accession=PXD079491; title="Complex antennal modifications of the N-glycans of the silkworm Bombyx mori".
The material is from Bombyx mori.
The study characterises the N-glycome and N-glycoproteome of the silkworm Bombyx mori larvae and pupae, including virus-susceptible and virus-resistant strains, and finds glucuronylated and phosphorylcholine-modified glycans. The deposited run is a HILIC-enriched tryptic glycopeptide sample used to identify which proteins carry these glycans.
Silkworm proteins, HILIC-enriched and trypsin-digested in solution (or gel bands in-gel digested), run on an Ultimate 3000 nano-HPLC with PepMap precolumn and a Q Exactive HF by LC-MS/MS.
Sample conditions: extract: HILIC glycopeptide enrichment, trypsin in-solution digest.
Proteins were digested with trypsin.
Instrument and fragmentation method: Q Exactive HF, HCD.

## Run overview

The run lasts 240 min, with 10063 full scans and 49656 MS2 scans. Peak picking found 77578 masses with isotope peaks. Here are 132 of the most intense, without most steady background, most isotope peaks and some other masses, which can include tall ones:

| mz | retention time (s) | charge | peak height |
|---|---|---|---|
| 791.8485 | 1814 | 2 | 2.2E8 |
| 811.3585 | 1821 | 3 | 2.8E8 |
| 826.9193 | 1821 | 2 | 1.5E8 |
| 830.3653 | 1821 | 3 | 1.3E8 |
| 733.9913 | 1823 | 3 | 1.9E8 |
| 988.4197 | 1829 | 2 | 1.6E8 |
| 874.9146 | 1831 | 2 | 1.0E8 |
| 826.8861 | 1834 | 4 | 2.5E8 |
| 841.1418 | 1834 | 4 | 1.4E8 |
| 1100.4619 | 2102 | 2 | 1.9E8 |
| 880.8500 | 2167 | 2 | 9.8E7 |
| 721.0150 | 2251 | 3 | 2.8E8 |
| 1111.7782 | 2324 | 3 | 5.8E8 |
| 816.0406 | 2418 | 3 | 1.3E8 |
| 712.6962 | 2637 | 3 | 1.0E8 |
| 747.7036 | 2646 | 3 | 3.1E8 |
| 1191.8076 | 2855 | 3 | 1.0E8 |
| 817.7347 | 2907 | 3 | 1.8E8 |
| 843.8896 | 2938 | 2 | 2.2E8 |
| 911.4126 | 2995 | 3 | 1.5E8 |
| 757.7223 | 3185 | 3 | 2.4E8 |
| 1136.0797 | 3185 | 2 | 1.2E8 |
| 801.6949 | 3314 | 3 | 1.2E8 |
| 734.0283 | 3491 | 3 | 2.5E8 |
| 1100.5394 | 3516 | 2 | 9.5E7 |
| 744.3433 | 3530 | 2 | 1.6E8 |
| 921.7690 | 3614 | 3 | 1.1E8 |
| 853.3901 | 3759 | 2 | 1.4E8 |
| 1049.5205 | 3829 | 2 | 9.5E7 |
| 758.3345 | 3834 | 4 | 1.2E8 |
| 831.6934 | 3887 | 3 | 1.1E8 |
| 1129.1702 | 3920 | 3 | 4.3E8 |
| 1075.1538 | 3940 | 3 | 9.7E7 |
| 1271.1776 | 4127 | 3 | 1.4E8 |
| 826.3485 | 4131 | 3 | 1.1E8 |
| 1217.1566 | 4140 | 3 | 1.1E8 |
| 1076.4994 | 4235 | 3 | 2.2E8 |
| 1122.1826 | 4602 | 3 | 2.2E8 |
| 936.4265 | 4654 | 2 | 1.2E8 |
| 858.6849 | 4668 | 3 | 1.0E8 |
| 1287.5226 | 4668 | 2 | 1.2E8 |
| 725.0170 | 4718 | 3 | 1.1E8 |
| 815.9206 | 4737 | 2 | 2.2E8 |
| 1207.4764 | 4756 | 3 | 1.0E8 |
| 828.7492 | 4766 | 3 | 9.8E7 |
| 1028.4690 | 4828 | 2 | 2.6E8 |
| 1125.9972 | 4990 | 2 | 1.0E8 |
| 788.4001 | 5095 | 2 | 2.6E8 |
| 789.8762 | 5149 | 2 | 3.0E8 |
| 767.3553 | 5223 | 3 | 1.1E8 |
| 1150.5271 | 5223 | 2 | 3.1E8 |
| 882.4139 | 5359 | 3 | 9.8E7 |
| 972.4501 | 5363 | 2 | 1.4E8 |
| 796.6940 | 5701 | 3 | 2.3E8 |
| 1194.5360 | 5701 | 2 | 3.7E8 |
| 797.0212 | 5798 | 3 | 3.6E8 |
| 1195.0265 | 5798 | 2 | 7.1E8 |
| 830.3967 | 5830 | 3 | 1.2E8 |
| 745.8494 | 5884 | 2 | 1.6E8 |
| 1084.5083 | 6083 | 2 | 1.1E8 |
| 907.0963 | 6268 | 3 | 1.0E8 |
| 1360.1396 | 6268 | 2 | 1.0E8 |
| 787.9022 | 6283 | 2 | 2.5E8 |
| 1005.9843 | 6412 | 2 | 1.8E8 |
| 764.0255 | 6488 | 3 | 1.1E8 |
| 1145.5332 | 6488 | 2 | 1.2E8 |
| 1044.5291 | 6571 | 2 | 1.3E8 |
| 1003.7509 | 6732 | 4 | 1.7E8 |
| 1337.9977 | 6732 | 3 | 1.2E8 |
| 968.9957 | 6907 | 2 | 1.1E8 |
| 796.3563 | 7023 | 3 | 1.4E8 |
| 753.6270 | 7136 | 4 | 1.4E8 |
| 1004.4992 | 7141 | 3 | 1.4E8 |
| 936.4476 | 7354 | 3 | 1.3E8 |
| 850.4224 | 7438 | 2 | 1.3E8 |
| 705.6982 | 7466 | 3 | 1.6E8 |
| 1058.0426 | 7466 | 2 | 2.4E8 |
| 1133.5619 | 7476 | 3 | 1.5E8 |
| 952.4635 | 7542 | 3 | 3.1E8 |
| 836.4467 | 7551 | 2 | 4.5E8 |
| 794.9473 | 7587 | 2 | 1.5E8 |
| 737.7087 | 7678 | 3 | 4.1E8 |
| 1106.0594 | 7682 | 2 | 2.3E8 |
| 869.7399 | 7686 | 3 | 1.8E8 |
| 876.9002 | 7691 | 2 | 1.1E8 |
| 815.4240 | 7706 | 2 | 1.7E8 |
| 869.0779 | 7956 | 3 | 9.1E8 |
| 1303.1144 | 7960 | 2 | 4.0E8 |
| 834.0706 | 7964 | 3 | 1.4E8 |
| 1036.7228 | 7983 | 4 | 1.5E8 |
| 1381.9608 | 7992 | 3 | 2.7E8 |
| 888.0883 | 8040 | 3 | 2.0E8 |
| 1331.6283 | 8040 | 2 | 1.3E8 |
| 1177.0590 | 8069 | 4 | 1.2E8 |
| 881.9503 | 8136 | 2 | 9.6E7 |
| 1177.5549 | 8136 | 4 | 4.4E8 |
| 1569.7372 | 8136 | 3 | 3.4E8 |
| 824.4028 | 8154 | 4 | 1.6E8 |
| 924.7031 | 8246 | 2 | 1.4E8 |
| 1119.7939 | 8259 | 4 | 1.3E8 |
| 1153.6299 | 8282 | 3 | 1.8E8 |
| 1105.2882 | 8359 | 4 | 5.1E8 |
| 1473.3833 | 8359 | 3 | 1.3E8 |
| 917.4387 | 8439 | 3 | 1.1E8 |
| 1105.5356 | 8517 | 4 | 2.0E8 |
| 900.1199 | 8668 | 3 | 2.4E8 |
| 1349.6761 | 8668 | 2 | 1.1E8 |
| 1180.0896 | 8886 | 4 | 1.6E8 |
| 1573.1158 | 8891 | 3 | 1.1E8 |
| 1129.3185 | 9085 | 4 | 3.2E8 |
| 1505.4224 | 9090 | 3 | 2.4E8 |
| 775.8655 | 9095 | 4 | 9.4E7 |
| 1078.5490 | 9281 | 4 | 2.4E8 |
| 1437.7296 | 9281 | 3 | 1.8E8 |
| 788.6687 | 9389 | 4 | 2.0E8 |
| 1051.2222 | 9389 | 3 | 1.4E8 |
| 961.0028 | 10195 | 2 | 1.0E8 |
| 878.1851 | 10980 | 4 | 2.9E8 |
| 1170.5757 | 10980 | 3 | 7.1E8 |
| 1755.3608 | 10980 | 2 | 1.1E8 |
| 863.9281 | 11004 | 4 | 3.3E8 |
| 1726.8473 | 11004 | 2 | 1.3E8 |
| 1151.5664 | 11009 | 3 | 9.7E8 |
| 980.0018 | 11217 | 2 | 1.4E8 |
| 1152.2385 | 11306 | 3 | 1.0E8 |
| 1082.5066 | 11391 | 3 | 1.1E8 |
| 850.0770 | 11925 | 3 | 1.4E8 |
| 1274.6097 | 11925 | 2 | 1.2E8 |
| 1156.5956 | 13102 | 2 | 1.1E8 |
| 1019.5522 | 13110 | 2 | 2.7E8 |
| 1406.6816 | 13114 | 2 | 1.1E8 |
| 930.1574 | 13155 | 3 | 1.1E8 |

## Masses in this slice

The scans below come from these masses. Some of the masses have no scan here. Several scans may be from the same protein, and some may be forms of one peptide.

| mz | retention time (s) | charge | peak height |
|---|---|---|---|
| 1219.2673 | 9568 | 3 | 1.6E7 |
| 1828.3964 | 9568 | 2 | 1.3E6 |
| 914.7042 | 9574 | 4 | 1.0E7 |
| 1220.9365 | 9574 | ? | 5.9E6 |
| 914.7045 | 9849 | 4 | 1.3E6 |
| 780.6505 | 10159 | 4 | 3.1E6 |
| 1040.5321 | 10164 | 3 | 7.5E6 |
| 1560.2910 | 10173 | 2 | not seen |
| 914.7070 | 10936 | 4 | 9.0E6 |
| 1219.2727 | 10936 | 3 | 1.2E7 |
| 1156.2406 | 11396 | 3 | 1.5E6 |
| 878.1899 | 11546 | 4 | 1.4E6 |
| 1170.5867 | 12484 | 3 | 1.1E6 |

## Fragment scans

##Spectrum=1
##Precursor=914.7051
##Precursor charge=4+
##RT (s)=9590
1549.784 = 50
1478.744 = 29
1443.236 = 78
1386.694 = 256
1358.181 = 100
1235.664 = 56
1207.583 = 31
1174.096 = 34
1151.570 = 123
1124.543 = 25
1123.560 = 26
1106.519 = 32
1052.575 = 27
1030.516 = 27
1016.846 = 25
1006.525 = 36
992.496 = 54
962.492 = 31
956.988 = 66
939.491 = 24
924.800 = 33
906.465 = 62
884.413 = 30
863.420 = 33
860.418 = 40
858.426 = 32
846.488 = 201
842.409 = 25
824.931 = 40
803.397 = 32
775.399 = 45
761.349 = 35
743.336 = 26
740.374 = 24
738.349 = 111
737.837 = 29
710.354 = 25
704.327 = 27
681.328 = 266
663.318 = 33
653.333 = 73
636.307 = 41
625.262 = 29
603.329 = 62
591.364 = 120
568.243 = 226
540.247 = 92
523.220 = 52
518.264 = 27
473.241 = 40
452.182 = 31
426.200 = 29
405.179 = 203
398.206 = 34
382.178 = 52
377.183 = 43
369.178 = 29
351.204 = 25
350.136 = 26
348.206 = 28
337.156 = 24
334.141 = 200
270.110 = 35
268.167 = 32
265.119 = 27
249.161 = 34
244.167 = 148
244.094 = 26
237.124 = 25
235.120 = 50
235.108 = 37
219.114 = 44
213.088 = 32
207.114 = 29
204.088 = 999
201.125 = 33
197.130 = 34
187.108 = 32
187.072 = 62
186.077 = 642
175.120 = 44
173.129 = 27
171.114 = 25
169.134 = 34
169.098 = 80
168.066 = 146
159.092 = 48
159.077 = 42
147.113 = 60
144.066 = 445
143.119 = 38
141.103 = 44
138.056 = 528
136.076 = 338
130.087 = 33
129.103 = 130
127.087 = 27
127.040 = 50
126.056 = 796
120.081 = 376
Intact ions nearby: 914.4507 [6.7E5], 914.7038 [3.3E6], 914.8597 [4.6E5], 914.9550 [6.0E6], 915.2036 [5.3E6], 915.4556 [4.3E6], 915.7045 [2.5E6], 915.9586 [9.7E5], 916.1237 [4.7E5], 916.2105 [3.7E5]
Proposed sequence: GEFAYIGPDGVTYAVTYVANEGGFQPSAPHIPK plus O-linked sugar of composition HexNAc1 (+203.079 Da), site not determined
Posterior probability: 90%
From: LCP18 (692371, O96052)
Peak assignments: immonium F (120.081), y1-H2O (129.103), y1-NH3 (130.087), immonium Y (136.076), HexNAc fragment (138.056), internal-AP-CO (141.103), internal-IG-CO (143.119), HexNAc fragment (144.066), y1 (147.113), a2 (159.077), HexNAc-2H2O (168.066), internal-AP (169.098), internal-IG (171.114), internal-VT-CO (173.129), HexNAc-H2O (186.077), b2 (187.072), internal-VT (201.125), HexNAc (204.088), internal-AY-CO (207.114), internal-PD (213.088), internal-FA (219.114), internal-AY (235.108), internal-PH (235.120), internal-TY-CO (237.124), internal-NE (244.094), y2 (244.167), internal-TY (265.119), internal-IGP (268.167), internal-GPD (270.110), b3 (334.141), internal-PHI (348.206), internal-PDGV (369.178), a4 (377.183), internal-FAY (382.178), b4 (405.179), a5 (540.247), b5 (568.243), y5 (591.364), internal-PSAPHI (603.329), a6 (653.333), b6-H2O (663.318), b6 (681.328), a7 (710.354), b7 (738.349), y15++ (775.399), y16++ (824.931), y8 (846.488), y17++ (906.465), y27+++ (924.800), y18++ (956.988), y28+++ (962.492), y19++ (1006.525), y29+++ (1016.846), b11 (1106.519), Y0+++ (1151.570), y22++ (1174.096), y12 (1235.664), y26++ (1358.181), y27++ (1386.694), y28++ (1443.236), y14 (1478.744), y15 (1549.784)

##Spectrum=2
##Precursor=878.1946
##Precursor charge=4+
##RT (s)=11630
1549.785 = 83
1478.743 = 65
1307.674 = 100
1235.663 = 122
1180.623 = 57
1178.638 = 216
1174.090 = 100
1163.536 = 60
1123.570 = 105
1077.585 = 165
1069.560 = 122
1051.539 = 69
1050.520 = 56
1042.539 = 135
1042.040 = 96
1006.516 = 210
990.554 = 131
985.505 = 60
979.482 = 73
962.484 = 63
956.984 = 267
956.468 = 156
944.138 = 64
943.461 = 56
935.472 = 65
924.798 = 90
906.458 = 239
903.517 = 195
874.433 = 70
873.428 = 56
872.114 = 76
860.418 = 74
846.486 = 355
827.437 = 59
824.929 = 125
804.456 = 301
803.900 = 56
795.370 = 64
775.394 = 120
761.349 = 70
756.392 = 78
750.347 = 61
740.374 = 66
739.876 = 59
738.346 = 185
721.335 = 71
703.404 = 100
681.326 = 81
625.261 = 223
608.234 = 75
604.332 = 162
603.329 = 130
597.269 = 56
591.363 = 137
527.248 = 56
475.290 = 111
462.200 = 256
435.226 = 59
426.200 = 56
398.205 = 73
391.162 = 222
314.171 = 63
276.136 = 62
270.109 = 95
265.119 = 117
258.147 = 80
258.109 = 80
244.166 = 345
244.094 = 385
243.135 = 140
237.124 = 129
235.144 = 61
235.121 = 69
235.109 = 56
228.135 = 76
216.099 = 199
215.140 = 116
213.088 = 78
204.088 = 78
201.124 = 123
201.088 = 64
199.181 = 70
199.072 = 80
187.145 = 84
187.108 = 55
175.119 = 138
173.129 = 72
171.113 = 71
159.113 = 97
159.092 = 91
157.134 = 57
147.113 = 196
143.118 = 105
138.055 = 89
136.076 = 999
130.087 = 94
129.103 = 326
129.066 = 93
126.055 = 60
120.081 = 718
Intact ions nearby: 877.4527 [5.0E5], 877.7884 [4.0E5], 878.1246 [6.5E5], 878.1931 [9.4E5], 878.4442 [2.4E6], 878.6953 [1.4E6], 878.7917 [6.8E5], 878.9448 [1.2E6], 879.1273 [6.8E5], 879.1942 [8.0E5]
Proposed sequence: (+57.02)-GEFAYIGPDGVTYAVTYVANEGGFQPSAPHIPK
Posterior probability: 70%
From: LCP18 (692371, O96052), if the peptide is right
Peak assignments: immonium F (120.081), y1-H2O (129.103), y1-NH3 (130.087), immonium Y (136.076), internal-IG-CO (143.118), y1 (147.113), internal-IG (171.113), internal-VT-CO (173.129), internal-VT (201.124), internal-PD (213.088), a2 (216.099), internal-AY (235.109), internal-PH (235.121), internal-TY-CO (237.124), b2 (244.094), y2 (244.166), internal-GVT (258.147), internal-TY (265.119), internal-GPD (270.109), internal-FQ (276.136), b3 (391.162), internal-VTYA (435.226), b4 (462.200), y5 (591.363), a5 (597.269), internal-PSAPHI (603.329), b5 (625.261), b6 (738.346), y14++ (739.876), y14++ iso1 (740.374), y15++ (775.394), b7 (795.370), y16++ (824.929), y8 (846.486), y17++ (906.458), y27+++ (924.798), y18++ (956.984), y28+++ (962.484), y19++ (1006.516), y20++ (1042.040), y20++ iso1 (1042.539), y21++ (1123.570), b11 (1163.536), y22++ (1174.090), y11 (1178.638), y12 (1235.663), y14 (1478.743), y15 (1549.785)

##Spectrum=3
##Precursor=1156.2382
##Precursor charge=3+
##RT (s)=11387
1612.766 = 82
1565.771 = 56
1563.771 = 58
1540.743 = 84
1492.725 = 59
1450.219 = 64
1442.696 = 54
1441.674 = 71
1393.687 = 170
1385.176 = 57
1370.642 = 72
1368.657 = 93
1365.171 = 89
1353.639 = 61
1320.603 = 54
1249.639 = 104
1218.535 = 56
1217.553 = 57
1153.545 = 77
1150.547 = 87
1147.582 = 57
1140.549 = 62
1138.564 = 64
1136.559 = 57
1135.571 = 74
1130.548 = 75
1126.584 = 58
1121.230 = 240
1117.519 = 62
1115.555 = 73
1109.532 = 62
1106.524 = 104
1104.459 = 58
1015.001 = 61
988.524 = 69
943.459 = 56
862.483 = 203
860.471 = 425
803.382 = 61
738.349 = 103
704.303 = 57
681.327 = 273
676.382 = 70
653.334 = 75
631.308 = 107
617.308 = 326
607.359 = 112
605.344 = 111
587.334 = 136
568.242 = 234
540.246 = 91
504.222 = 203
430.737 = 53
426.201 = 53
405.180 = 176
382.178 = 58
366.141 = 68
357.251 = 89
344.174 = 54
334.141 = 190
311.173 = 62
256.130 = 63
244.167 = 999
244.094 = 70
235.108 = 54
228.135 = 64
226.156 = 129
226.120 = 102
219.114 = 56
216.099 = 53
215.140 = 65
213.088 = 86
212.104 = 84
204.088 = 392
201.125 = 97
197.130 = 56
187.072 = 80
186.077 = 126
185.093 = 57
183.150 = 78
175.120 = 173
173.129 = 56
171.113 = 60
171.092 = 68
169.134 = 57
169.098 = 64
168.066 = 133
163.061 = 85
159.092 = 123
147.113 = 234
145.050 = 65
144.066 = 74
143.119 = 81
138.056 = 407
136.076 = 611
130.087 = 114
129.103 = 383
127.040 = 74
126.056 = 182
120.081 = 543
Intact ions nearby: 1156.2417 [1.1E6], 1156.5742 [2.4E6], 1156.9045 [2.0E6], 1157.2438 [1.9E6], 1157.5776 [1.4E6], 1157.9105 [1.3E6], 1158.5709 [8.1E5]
Proposed sequence: GEFAYIGPDGVTYAVTYVANE(+14.02)GGFQPSAPHIPK
Posterior probability: 30%
From: LCP18 (692371, O96052), if the peptide is right
Peak assignments: immonium F (120.081), y1-H2O (129.103), y1-NH3 (130.087), immonium Y (136.076), y1 (147.113), b2 (187.072), y2-H2O (226.156), y2 (244.167), internal-PSA (256.130), b3 (334.141), y3 (357.251), internal-FAY (382.178), b4 (405.180), a5 (540.246), b5 (568.242), a6 (653.334), b6 (681.327), b7 (738.349), b11 (1106.524), p-NH3+++ (1150.547), y26++ (1365.171), b13 (1370.642), y27-NH3++ (1385.176), y27++ (1393.687), b14 (1441.674), y28++ (1450.219), b15 (1540.743), y15 (1563.771)

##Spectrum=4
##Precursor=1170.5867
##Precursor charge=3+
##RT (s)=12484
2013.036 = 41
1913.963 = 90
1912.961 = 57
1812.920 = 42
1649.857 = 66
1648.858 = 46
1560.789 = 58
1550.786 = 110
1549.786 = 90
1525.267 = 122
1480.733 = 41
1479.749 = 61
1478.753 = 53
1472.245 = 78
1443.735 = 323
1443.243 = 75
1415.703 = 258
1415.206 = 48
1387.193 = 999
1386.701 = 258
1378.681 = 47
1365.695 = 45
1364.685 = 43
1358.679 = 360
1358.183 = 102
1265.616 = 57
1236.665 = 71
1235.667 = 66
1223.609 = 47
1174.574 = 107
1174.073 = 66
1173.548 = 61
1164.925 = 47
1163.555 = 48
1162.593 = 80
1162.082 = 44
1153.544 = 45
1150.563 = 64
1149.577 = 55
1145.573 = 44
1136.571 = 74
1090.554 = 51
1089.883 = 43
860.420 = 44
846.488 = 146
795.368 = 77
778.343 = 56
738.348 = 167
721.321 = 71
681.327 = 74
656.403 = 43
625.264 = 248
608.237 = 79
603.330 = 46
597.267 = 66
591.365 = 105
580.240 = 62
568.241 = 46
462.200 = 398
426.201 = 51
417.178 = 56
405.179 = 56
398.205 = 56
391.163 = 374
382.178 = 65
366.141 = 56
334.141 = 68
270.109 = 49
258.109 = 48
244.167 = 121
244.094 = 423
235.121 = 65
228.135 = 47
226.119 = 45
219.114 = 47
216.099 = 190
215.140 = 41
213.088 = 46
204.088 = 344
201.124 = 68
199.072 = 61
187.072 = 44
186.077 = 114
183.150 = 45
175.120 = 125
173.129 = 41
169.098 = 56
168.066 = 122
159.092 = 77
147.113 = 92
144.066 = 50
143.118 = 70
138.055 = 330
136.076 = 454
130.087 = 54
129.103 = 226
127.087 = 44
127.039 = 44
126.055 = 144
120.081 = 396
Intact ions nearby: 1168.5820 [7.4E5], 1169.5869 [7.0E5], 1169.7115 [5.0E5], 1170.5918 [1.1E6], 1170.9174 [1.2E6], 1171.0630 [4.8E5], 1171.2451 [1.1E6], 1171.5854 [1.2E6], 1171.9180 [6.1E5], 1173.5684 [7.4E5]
Proposed sequence: (+57.02)-GEFAYIGPDGVTYAVTYVANEGGFQPSAPHIPK
Posterior probability: 70%
From: LCP18 (692371, O96052), if the peptide is right
Peak assignments: immonium F (120.081), y1-H2O (129.103), y1-NH3 (130.087), immonium Y (136.076), y1 (147.113), a2 (216.099), b2 (244.094), y2 (244.167), internal-GPD (270.109), internal-FAY (382.178), b3 (391.163), b4 (462.200), y5 (591.365), a5 (597.267), internal-PSAPHI (603.330), b5 (625.264), b6 (738.348), b7 (795.368), y8 (846.488), b11 (1163.555), y23++ (1223.609), y12 (1235.667), y12 iso1 (1236.665), y26++ (1358.183), y13 (1364.685), y13 iso1 (1365.695), y27++ (1386.701), y28++ (1443.243), y14 (1478.753), y14 iso1 (1479.749), y15 (1549.786), y15 iso1 (1550.786), y16 (1648.858), y16 iso1 (1649.857), y18 (1912.961), y18 iso1 (1913.963)

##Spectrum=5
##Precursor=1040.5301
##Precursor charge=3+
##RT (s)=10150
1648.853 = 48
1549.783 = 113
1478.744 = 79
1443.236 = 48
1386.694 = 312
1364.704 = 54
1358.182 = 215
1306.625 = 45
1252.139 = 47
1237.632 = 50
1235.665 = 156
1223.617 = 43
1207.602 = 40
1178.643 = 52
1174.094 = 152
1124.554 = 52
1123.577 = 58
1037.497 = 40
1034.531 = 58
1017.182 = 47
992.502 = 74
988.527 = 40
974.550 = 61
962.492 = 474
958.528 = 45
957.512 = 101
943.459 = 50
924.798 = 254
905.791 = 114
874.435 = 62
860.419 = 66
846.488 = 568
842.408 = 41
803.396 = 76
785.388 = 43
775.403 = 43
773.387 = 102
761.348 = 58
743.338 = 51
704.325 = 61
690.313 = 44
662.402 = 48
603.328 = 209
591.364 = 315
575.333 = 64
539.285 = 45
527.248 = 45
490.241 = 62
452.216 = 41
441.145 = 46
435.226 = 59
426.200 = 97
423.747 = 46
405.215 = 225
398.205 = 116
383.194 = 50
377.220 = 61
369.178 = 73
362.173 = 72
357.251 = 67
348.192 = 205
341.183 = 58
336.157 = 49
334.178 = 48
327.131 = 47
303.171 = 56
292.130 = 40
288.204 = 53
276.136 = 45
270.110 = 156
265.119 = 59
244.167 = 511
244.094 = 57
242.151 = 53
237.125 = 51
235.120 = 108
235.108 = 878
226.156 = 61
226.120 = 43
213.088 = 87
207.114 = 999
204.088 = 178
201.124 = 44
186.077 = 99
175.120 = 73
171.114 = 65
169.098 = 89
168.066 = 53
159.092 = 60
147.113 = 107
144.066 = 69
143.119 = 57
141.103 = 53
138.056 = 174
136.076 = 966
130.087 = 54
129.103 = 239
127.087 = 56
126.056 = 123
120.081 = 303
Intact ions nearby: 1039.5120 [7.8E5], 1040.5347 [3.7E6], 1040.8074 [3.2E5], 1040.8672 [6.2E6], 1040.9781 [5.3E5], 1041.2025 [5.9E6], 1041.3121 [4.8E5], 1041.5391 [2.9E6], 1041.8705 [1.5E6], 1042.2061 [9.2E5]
Proposed sequence: AYIGPDGVTYAVTYVANEGGFQPSAPHIPK
Posterior probability: 99%
From: LCP18 (692371, O96052)
Peak assignments: immonium F (120.081), y1-H2O (129.103), y1-NH3 (130.087), immonium Y (136.076), internal-AP-CO (141.103), internal-IG-CO (143.119), y1 (147.113), internal-AP (169.098), internal-IG (171.114), internal-VT (201.124), a2 (207.114), internal-PD (213.088), internal-QP (226.120), y2-H2O (226.156), b2 (235.108), internal-PH (235.120), internal-TY-CO (237.125), internal-NE (244.094), y2 (244.167), internal-TY (265.119), internal-GPD (270.110), internal-FQ (276.136), internal-GPDG (327.131), internal-YIG (334.178), internal-TYA (336.157), b3 (348.192), y3 (357.251), internal-PDGV (369.178), a4 (377.220), internal-IGPD (383.194), b4 (405.215), y8++ (423.747), internal-VTYA (435.226), internal-PSAPH (490.241), y5 (591.364), internal-PSAPHI (603.328), y6 (662.402), b8 (773.387), y8 (846.488), b9 (874.435), y27+++ (924.798), y9-NH3 (957.512), y28+++ (962.492), y9 (974.550), p-H2O+++ (1034.531), b10 (1037.497), y21++ (1123.577), y22++ (1174.094), y11 (1178.643), b12 (1207.602), y12 (1235.665), y24++ (1252.139), y26++ (1358.182), y13 (1364.704), y27++ (1386.694), y28++ (1443.236), y14 (1478.744), y15 (1549.783), y16 (1648.853)

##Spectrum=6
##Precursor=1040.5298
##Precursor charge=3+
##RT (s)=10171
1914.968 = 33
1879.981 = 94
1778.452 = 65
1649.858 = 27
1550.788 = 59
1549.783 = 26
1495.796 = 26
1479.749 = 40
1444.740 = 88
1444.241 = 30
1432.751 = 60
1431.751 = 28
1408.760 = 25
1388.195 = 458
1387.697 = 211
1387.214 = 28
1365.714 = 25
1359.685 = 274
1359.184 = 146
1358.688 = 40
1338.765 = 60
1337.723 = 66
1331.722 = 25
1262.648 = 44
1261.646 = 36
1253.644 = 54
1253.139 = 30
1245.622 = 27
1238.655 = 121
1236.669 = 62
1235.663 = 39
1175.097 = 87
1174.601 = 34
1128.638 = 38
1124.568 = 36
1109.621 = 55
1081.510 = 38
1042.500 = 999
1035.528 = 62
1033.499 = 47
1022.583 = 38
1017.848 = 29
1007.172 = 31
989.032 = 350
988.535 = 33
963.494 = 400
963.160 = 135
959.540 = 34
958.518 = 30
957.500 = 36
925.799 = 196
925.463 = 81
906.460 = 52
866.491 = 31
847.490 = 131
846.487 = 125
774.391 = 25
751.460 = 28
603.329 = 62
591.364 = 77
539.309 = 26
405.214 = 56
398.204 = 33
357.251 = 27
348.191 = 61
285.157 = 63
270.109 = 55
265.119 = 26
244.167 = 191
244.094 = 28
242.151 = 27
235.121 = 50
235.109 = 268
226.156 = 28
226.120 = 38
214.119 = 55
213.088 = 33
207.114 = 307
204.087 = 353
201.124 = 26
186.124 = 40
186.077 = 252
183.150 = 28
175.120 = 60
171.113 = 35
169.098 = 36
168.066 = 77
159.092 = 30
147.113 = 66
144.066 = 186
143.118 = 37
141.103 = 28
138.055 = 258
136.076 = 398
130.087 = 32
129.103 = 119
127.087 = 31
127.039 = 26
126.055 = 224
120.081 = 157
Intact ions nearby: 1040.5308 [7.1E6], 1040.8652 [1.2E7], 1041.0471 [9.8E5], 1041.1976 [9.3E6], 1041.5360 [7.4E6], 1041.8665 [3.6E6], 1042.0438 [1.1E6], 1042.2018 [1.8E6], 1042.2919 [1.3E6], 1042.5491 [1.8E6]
The same precursor as scan 5 and at about the same time. The peaks in common include that scan's b4, y1, y2, y3, y5, y8, y12 and y15.
Proposed sequence: AYIGPDGVTYAVTYVANEGGFQPSAPHIPK
Posterior probability: 90%
From: LCP18 (692371, O96052)
Peak assignments: immonium F (120.081), y1-H2O (129.103), y1-NH3 (130.087), immonium Y (136.076), y1 (147.113), a2 (207.114), y2-H2O (226.156), b2 (235.109), internal-EGG (244.094), y2 (244.167), internal-GPD (270.109), internal-VAN (285.157), b3 (348.191), y3 (357.251), b4 (405.214), y5 (591.364), internal-PSAPHI (603.329), y8 (846.487), y8 iso1 (847.490), y17++ (906.460), y12 (1235.663), y15 (1549.783)

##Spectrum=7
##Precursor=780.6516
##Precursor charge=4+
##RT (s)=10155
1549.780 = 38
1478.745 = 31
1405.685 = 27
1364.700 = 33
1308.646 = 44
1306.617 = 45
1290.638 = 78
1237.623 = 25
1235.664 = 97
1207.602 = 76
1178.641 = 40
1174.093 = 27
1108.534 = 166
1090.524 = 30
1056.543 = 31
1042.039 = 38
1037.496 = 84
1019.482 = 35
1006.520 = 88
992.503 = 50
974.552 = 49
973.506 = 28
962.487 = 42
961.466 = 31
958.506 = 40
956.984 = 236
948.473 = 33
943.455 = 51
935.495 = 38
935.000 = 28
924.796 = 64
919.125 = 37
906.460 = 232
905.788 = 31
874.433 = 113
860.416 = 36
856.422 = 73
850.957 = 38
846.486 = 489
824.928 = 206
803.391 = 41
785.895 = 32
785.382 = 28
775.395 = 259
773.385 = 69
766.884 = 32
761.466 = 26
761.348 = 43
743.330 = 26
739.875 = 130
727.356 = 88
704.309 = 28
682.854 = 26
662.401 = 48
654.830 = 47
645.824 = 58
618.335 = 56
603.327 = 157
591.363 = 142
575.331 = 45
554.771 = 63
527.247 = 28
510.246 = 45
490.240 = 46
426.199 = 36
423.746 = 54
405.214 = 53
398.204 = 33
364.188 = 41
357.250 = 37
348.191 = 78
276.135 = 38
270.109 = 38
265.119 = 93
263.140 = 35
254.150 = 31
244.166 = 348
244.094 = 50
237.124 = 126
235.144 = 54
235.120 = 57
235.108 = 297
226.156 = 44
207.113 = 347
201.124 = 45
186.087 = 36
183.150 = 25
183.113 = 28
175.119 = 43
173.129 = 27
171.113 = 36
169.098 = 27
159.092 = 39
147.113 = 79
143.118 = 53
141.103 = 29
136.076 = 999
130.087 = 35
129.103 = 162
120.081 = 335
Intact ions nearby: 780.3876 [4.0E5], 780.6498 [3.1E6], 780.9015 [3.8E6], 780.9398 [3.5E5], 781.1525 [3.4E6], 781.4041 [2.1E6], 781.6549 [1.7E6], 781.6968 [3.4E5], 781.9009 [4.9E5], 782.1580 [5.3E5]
Same neutral mass as scan 5, at another charge and at about the same time. Shared peaks include scan 5's y11, y12, y13, y14, y15, y22++, y27+++ and y28+++.
Proposed sequence: AYIGPDGVTYAVTYVANEGGFQPSAPHIPK
Posterior probability: 99%
From: LCP18 (692371, O96052)
Peak assignments: immonium F (120.081), y1-H2O (129.103), y1-NH3 (130.087), immonium Y (136.076), internal-AP-CO (141.103), internal-IG-CO (143.118), y1 (147.113), internal-AP (169.098), internal-IG (171.113), internal-VT-CO (173.129), internal-VT-H2O (183.113), internal-AN (186.087), internal-VT (201.124), a2 (207.113), y2-H2O (226.156), b2 (235.108), internal-PH (235.120), internal-YV-CO (235.144), internal-TY-CO (237.124), internal-NE (244.094), y2 (244.166), internal-YV (263.140), internal-TY (265.119), internal-GPD (270.109), internal-FQ (276.135), b3 (348.191), y3 (357.250), internal-VTY (364.188), b4 (405.214), y8++ (423.746), internal-PSAPH (490.240), y5 (591.363), internal-PSAPHI (603.327), y12++ (618.335), y6 (662.401), y13++ (682.854), y14++ (739.875), y15-NH3++ (766.884), b8 (773.385), y15++ (775.395), y16++ (824.928), y8 (846.486), b9-H2O (856.422), b9 (874.433), y26+++ (905.788), y17++ (906.460), y27+++ (924.796), y18-NH3++ (948.473), y18++ (956.984), y28+++ (962.487), y9 (974.552), y19++ (1006.520), b10-H2O (1019.482), b10 (1037.496), y20++ (1042.039), b11-H2O (1090.524), b11 (1108.534), y22++ (1174.093), y11 (1178.641), b12 (1207.602), y12 (1235.664), b13-H2O (1290.638), b13 (1308.646), y13 (1364.700), y14 (1478.745), y15 (1549.780)

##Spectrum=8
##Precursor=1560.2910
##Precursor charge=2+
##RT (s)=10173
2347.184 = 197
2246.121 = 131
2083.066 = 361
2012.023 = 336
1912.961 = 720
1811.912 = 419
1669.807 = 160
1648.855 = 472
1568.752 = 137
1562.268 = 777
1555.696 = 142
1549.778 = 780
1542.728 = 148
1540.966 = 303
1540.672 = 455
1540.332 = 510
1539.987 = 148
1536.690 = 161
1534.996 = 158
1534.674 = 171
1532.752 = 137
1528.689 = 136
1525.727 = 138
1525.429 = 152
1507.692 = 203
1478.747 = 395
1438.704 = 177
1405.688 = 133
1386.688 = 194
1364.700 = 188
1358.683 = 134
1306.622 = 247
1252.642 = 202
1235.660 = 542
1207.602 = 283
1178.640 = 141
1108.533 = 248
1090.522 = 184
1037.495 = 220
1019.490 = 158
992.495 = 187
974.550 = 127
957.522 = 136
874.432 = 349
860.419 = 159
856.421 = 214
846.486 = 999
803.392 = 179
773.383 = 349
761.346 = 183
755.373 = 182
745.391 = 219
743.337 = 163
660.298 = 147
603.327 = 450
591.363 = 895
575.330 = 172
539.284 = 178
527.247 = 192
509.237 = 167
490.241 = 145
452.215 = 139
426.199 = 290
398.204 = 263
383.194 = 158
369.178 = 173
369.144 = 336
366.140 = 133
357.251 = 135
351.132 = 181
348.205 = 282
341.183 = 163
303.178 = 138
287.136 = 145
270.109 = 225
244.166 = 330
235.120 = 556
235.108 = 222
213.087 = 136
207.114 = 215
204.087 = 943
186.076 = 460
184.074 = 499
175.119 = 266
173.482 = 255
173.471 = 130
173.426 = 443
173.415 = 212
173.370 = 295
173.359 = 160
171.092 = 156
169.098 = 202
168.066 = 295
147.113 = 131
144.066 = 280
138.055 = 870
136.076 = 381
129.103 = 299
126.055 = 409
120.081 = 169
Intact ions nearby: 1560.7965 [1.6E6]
The same neutral mass as scan 6, at another charge and at about the same time. The peaks in common include scan 6's b2, y1, y2, y3, y5, y8, y12 and y15.
Proposed sequence: AYIGPDGVTYAVTYVANEGGFQPSAPHIPK
Posterior probability: 99%
From: LCP18 (692371, O96052)
Peak assignments: immonium F (120.081), y1-H2O (129.103), immonium Y (136.076), y1 (147.113), internal-AP (169.098), a2 (207.114), internal-PD (213.087), b2 (235.108), internal-PH (235.120), y2 (244.166), internal-GPD (270.109), internal-PHI (348.205), y3 (357.251), internal-PDGV (369.178), internal-IGPD (383.194), internal-PSAPH (490.241), y5 (591.363), internal-PSAPHI (603.327), a8 (745.391), b8-H2O (755.373), b8 (773.383), y8 (846.486), b9-H2O (856.421), b9 (874.432), y9-NH3 (957.522), y9 (974.550), b10-H2O (1019.490), b10 (1037.495), b11-H2O (1090.522), b11 (1108.533), y11 (1178.640), b12 (1207.602), y12 (1235.660), y13 (1364.700), y27++ (1386.688), b28++ (1438.704), y14 (1478.747), y15-NH3 (1532.752), y15 (1549.778), y16 (1648.855), y17 (1811.912), y18 (1912.961), y19 (2012.023), y20 (2083.066), y21 (2246.121), y22 (2347.184)

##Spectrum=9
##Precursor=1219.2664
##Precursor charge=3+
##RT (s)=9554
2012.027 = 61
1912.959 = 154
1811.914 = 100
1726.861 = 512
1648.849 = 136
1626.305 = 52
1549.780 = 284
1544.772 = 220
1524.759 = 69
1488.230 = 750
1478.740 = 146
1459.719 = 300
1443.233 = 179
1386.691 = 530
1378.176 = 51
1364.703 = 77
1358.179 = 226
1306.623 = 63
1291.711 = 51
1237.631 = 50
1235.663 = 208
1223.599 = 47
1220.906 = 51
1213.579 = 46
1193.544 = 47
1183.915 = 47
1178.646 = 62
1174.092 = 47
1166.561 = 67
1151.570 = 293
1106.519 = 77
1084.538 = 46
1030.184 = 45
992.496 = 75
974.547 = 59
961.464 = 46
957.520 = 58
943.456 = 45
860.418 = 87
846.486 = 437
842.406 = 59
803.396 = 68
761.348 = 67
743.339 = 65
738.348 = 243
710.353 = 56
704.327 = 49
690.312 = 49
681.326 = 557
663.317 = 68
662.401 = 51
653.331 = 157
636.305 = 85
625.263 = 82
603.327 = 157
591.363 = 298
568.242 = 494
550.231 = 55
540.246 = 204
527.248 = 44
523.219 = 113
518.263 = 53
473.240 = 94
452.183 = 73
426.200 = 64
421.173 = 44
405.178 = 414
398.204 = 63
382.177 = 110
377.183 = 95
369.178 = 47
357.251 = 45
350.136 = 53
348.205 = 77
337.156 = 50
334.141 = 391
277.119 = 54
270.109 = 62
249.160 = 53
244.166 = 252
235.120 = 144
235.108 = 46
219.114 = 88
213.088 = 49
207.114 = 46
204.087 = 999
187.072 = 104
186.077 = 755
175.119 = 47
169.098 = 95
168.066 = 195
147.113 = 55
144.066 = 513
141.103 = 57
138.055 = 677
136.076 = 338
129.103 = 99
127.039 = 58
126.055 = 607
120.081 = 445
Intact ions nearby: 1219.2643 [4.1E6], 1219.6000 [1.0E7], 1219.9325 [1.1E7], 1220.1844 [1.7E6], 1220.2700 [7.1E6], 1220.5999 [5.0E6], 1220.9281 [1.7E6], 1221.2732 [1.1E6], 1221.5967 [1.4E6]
Proposed sequence: GEFAYIGPDGVTYAVTYVANEGGFQPSAPHIPK, carrying O-linked sugar of composition HexNAc1 (+203.079 Da) at an undetermined site
Posterior probability: 90%
From: LCP18 (692371, O96052)
Peak assignments: immonium F (120.081), y1-H2O (129.103), immonium Y (136.076), HexNAc fragment (138.055), internal-AP-CO (141.103), HexNAc fragment (144.066), y1 (147.113), HexNAc-2H2O (168.066), internal-AP (169.098), HexNAc-H2O (186.077), b2 (187.072), HexNAc (204.087), internal-AY-CO (207.114), internal-PD (213.088), internal-FA (219.114), internal-AY (235.108), internal-PH (235.120), y2 (244.166), internal-GPD (270.109), internal-EF (277.119), b3 (334.141), internal-PHI (348.205), y3 (357.251), internal-PDGV (369.178), a4 (377.183), internal-FAY (382.177), b4 (405.178), a5 (540.246), b5-H2O (550.231), b5 (568.242), y5 (591.363), internal-PSAPHI (603.327), a6 (653.331), y6 (662.401), b6-H2O (663.317), b6 (681.326), a7 (710.353), b7 (738.348), y8 (846.486), y9-NH3 (957.520), y9 (974.547), b11 (1106.519), Y0+++ (1151.570), y22++ (1174.092), y11 (1178.646), y12 (1235.663), y26++ (1358.179), y13 (1364.703), y27-NH3++ (1378.176), y27++ (1386.691), y28++ (1443.233), y14 (1478.740), y29++ (1524.759), y15 (1549.780), y16 (1648.849), Y0++ (1726.861), y17 (1811.914), y18 (1912.959), y19 (2012.027)

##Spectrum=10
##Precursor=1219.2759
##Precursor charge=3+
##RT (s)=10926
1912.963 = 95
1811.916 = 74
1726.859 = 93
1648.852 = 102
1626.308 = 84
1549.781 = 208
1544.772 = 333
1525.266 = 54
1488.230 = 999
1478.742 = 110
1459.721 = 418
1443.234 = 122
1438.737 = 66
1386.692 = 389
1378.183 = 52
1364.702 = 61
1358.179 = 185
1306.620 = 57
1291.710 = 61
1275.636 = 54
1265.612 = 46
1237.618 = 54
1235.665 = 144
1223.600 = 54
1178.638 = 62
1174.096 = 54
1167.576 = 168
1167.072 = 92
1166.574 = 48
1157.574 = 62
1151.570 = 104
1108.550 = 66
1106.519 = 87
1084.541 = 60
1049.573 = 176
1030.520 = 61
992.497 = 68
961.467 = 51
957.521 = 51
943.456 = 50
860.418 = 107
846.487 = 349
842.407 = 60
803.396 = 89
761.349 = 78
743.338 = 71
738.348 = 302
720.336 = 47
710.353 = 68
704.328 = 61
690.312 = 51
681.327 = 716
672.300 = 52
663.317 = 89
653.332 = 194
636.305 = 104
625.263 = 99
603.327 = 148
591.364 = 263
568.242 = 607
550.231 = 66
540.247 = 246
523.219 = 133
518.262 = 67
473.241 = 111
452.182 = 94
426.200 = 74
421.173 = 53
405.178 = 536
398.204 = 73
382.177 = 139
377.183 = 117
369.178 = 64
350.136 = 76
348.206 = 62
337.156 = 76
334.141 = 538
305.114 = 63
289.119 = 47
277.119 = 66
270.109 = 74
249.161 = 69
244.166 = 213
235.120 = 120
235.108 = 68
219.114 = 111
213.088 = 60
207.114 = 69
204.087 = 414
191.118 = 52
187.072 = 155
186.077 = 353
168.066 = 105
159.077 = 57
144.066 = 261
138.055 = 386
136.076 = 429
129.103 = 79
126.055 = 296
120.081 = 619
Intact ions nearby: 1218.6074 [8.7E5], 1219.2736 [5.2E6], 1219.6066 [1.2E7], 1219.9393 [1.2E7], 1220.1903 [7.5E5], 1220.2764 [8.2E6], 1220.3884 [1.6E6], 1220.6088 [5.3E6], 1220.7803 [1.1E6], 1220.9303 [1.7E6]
Proposed sequence: GEFAYIGPDGVTYAVTYVANEGGFQPSAPHIPK plus O-linked sugar of composition HexNAc1 (+203.079 Da), site not determined
Posterior probability: 90%
From: LCP18 (692371, O96052)
Peak assignments: immonium F (120.081), y1-H2O (129.103), immonium Y (136.076), HexNAc fragment (138.055), HexNAc fragment (144.066), a2 (159.077), HexNAc-2H2O (168.066), HexNAc-H2O (186.077), b2 (187.072), internal-FA-CO (191.118), HexNAc (204.087), internal-AY-CO (207.114), internal-PD (213.088), internal-FA (219.114), internal-AY (235.108), internal-PH (235.120), y2 (244.166), internal-GPD (270.109), internal-EF (277.119), b3 (334.141), internal-PHI (348.206), internal-PDGV (369.178), a4 (377.183), internal-FAY (382.177), b4 (405.178), a5 (540.247), b5-H2O (550.231), b5 (568.242), y5 (591.364), internal-PSAPHI (603.327), a6 (653.332), b6-H2O (663.317), b6 (681.327), a7 (710.353), b7-H2O (720.336), b7 (738.348), y8 (846.487), y9-NH3 (957.521), b11 (1106.519), Y0+++ (1151.570), y22++ (1174.096), y11 (1178.638), y12 (1235.665), y26++ (1358.179), y13 (1364.702), y27-NH3++ (1378.183), y27++ (1386.692), y28++ (1443.234), y14 (1478.742), y15 (1549.781), y16 (1648.852), Y0++ (1726.859), y17 (1811.916), y18 (1912.963)

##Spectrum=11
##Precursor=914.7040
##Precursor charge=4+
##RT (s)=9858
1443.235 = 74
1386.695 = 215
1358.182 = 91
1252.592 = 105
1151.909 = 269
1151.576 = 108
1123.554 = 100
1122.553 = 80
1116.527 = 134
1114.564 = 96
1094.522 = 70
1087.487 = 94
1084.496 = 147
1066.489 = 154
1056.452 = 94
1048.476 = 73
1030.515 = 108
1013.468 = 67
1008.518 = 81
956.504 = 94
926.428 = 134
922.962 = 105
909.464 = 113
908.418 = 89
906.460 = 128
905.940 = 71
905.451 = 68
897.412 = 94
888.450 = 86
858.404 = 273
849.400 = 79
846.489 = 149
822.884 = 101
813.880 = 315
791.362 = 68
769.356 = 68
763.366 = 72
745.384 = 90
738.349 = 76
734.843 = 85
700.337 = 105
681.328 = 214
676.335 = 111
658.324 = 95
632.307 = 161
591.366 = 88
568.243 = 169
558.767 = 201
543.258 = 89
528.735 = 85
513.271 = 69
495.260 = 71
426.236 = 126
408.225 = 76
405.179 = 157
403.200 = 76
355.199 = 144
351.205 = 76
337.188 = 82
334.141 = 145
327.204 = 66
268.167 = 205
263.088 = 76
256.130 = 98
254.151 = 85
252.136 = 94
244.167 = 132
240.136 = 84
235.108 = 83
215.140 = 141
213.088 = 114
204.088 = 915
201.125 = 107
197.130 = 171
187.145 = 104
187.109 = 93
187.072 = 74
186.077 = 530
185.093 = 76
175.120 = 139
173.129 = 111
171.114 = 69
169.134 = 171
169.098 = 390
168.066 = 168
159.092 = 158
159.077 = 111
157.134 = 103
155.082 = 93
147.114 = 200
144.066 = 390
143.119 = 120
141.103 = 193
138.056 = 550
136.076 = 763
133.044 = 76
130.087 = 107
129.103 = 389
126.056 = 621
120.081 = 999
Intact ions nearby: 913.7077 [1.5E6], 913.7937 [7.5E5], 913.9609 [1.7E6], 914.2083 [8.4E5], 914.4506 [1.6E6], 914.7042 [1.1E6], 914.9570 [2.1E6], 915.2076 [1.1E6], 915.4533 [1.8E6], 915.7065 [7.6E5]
Proposed sequence: not identified

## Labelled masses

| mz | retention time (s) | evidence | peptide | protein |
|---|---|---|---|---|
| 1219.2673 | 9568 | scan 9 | GEFAYIGPDGVTYAVTYVANEGGFQPSAPHIPK plus O-linked sugar of composition HexNAc1 (+203.079 Da), site not determined | LCP18 (O96052) |
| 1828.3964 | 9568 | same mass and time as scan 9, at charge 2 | GEFAYIGPDGVTYAVTYVANEGGFQPSAPHIPK with O-linked sugar of composition HexNAc1 (+203.079 Da) (unlocalised) | LCP18 (O96052) |
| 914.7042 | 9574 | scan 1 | GEFAYIGPDGVTYAVTYVANEGGFQPSAPHIPK with O-linked sugar of composition HexNAc1 (+203.079 Da) (unlocalised) | LCP18 (O96052) |
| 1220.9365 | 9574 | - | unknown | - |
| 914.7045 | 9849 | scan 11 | unknown | - |
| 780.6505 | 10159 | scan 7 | AYIGPDGVTYAVTYVANEGGFQPSAPHIPK | LCP18 (O96052) |
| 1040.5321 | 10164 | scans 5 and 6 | AYIGPDGVTYAVTYVANEGGFQPSAPHIPK | LCP18 (O96052) |
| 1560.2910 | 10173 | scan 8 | AYIGPDGVTYAVTYVANEGGFQPSAPHIPK | LCP18 (O96052) |
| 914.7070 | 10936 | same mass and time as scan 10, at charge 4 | GEFAYIGPDGVTYAVTYVANEGGFQPSAPHIPK + O-linked sugar of composition HexNAc1 (+203.079 Da) (site open) | LCP18 (O96052) |
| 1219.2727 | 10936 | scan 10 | GEFAYIGPDGVTYAVTYVANEGGFQPSAPHIPK + O-linked sugar of composition HexNAc1 (+203.079 Da) (site open) | LCP18 (O96052) |
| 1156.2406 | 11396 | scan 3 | GEFAYIGPDGVTYAVTYVANE(+14.02)GGFQPSAPHIPK (only a guess) | LCP18 (O96052), if the peptide is right |
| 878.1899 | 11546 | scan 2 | (+57.02)-GEFAYIGPDGVTYAVTYVANEGGFQPSAPHIPK (uncertain) | LCP18 (O96052), if the peptide is right |
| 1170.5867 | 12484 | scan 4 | (+57.02)-GEFAYIGPDGVTYAVTYVANEGGFQPSAPHIPK (uncertain) | LCP18 (O96052), if the peptide is right |

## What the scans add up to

- Scans 1, 5, 6, 7, 8, 9 and 10: 2 peptides of LCP18 (692371, O96052). These scans cover residues 72-104 of its 105 residues. Scans 2, 3 and 4 may belong here too.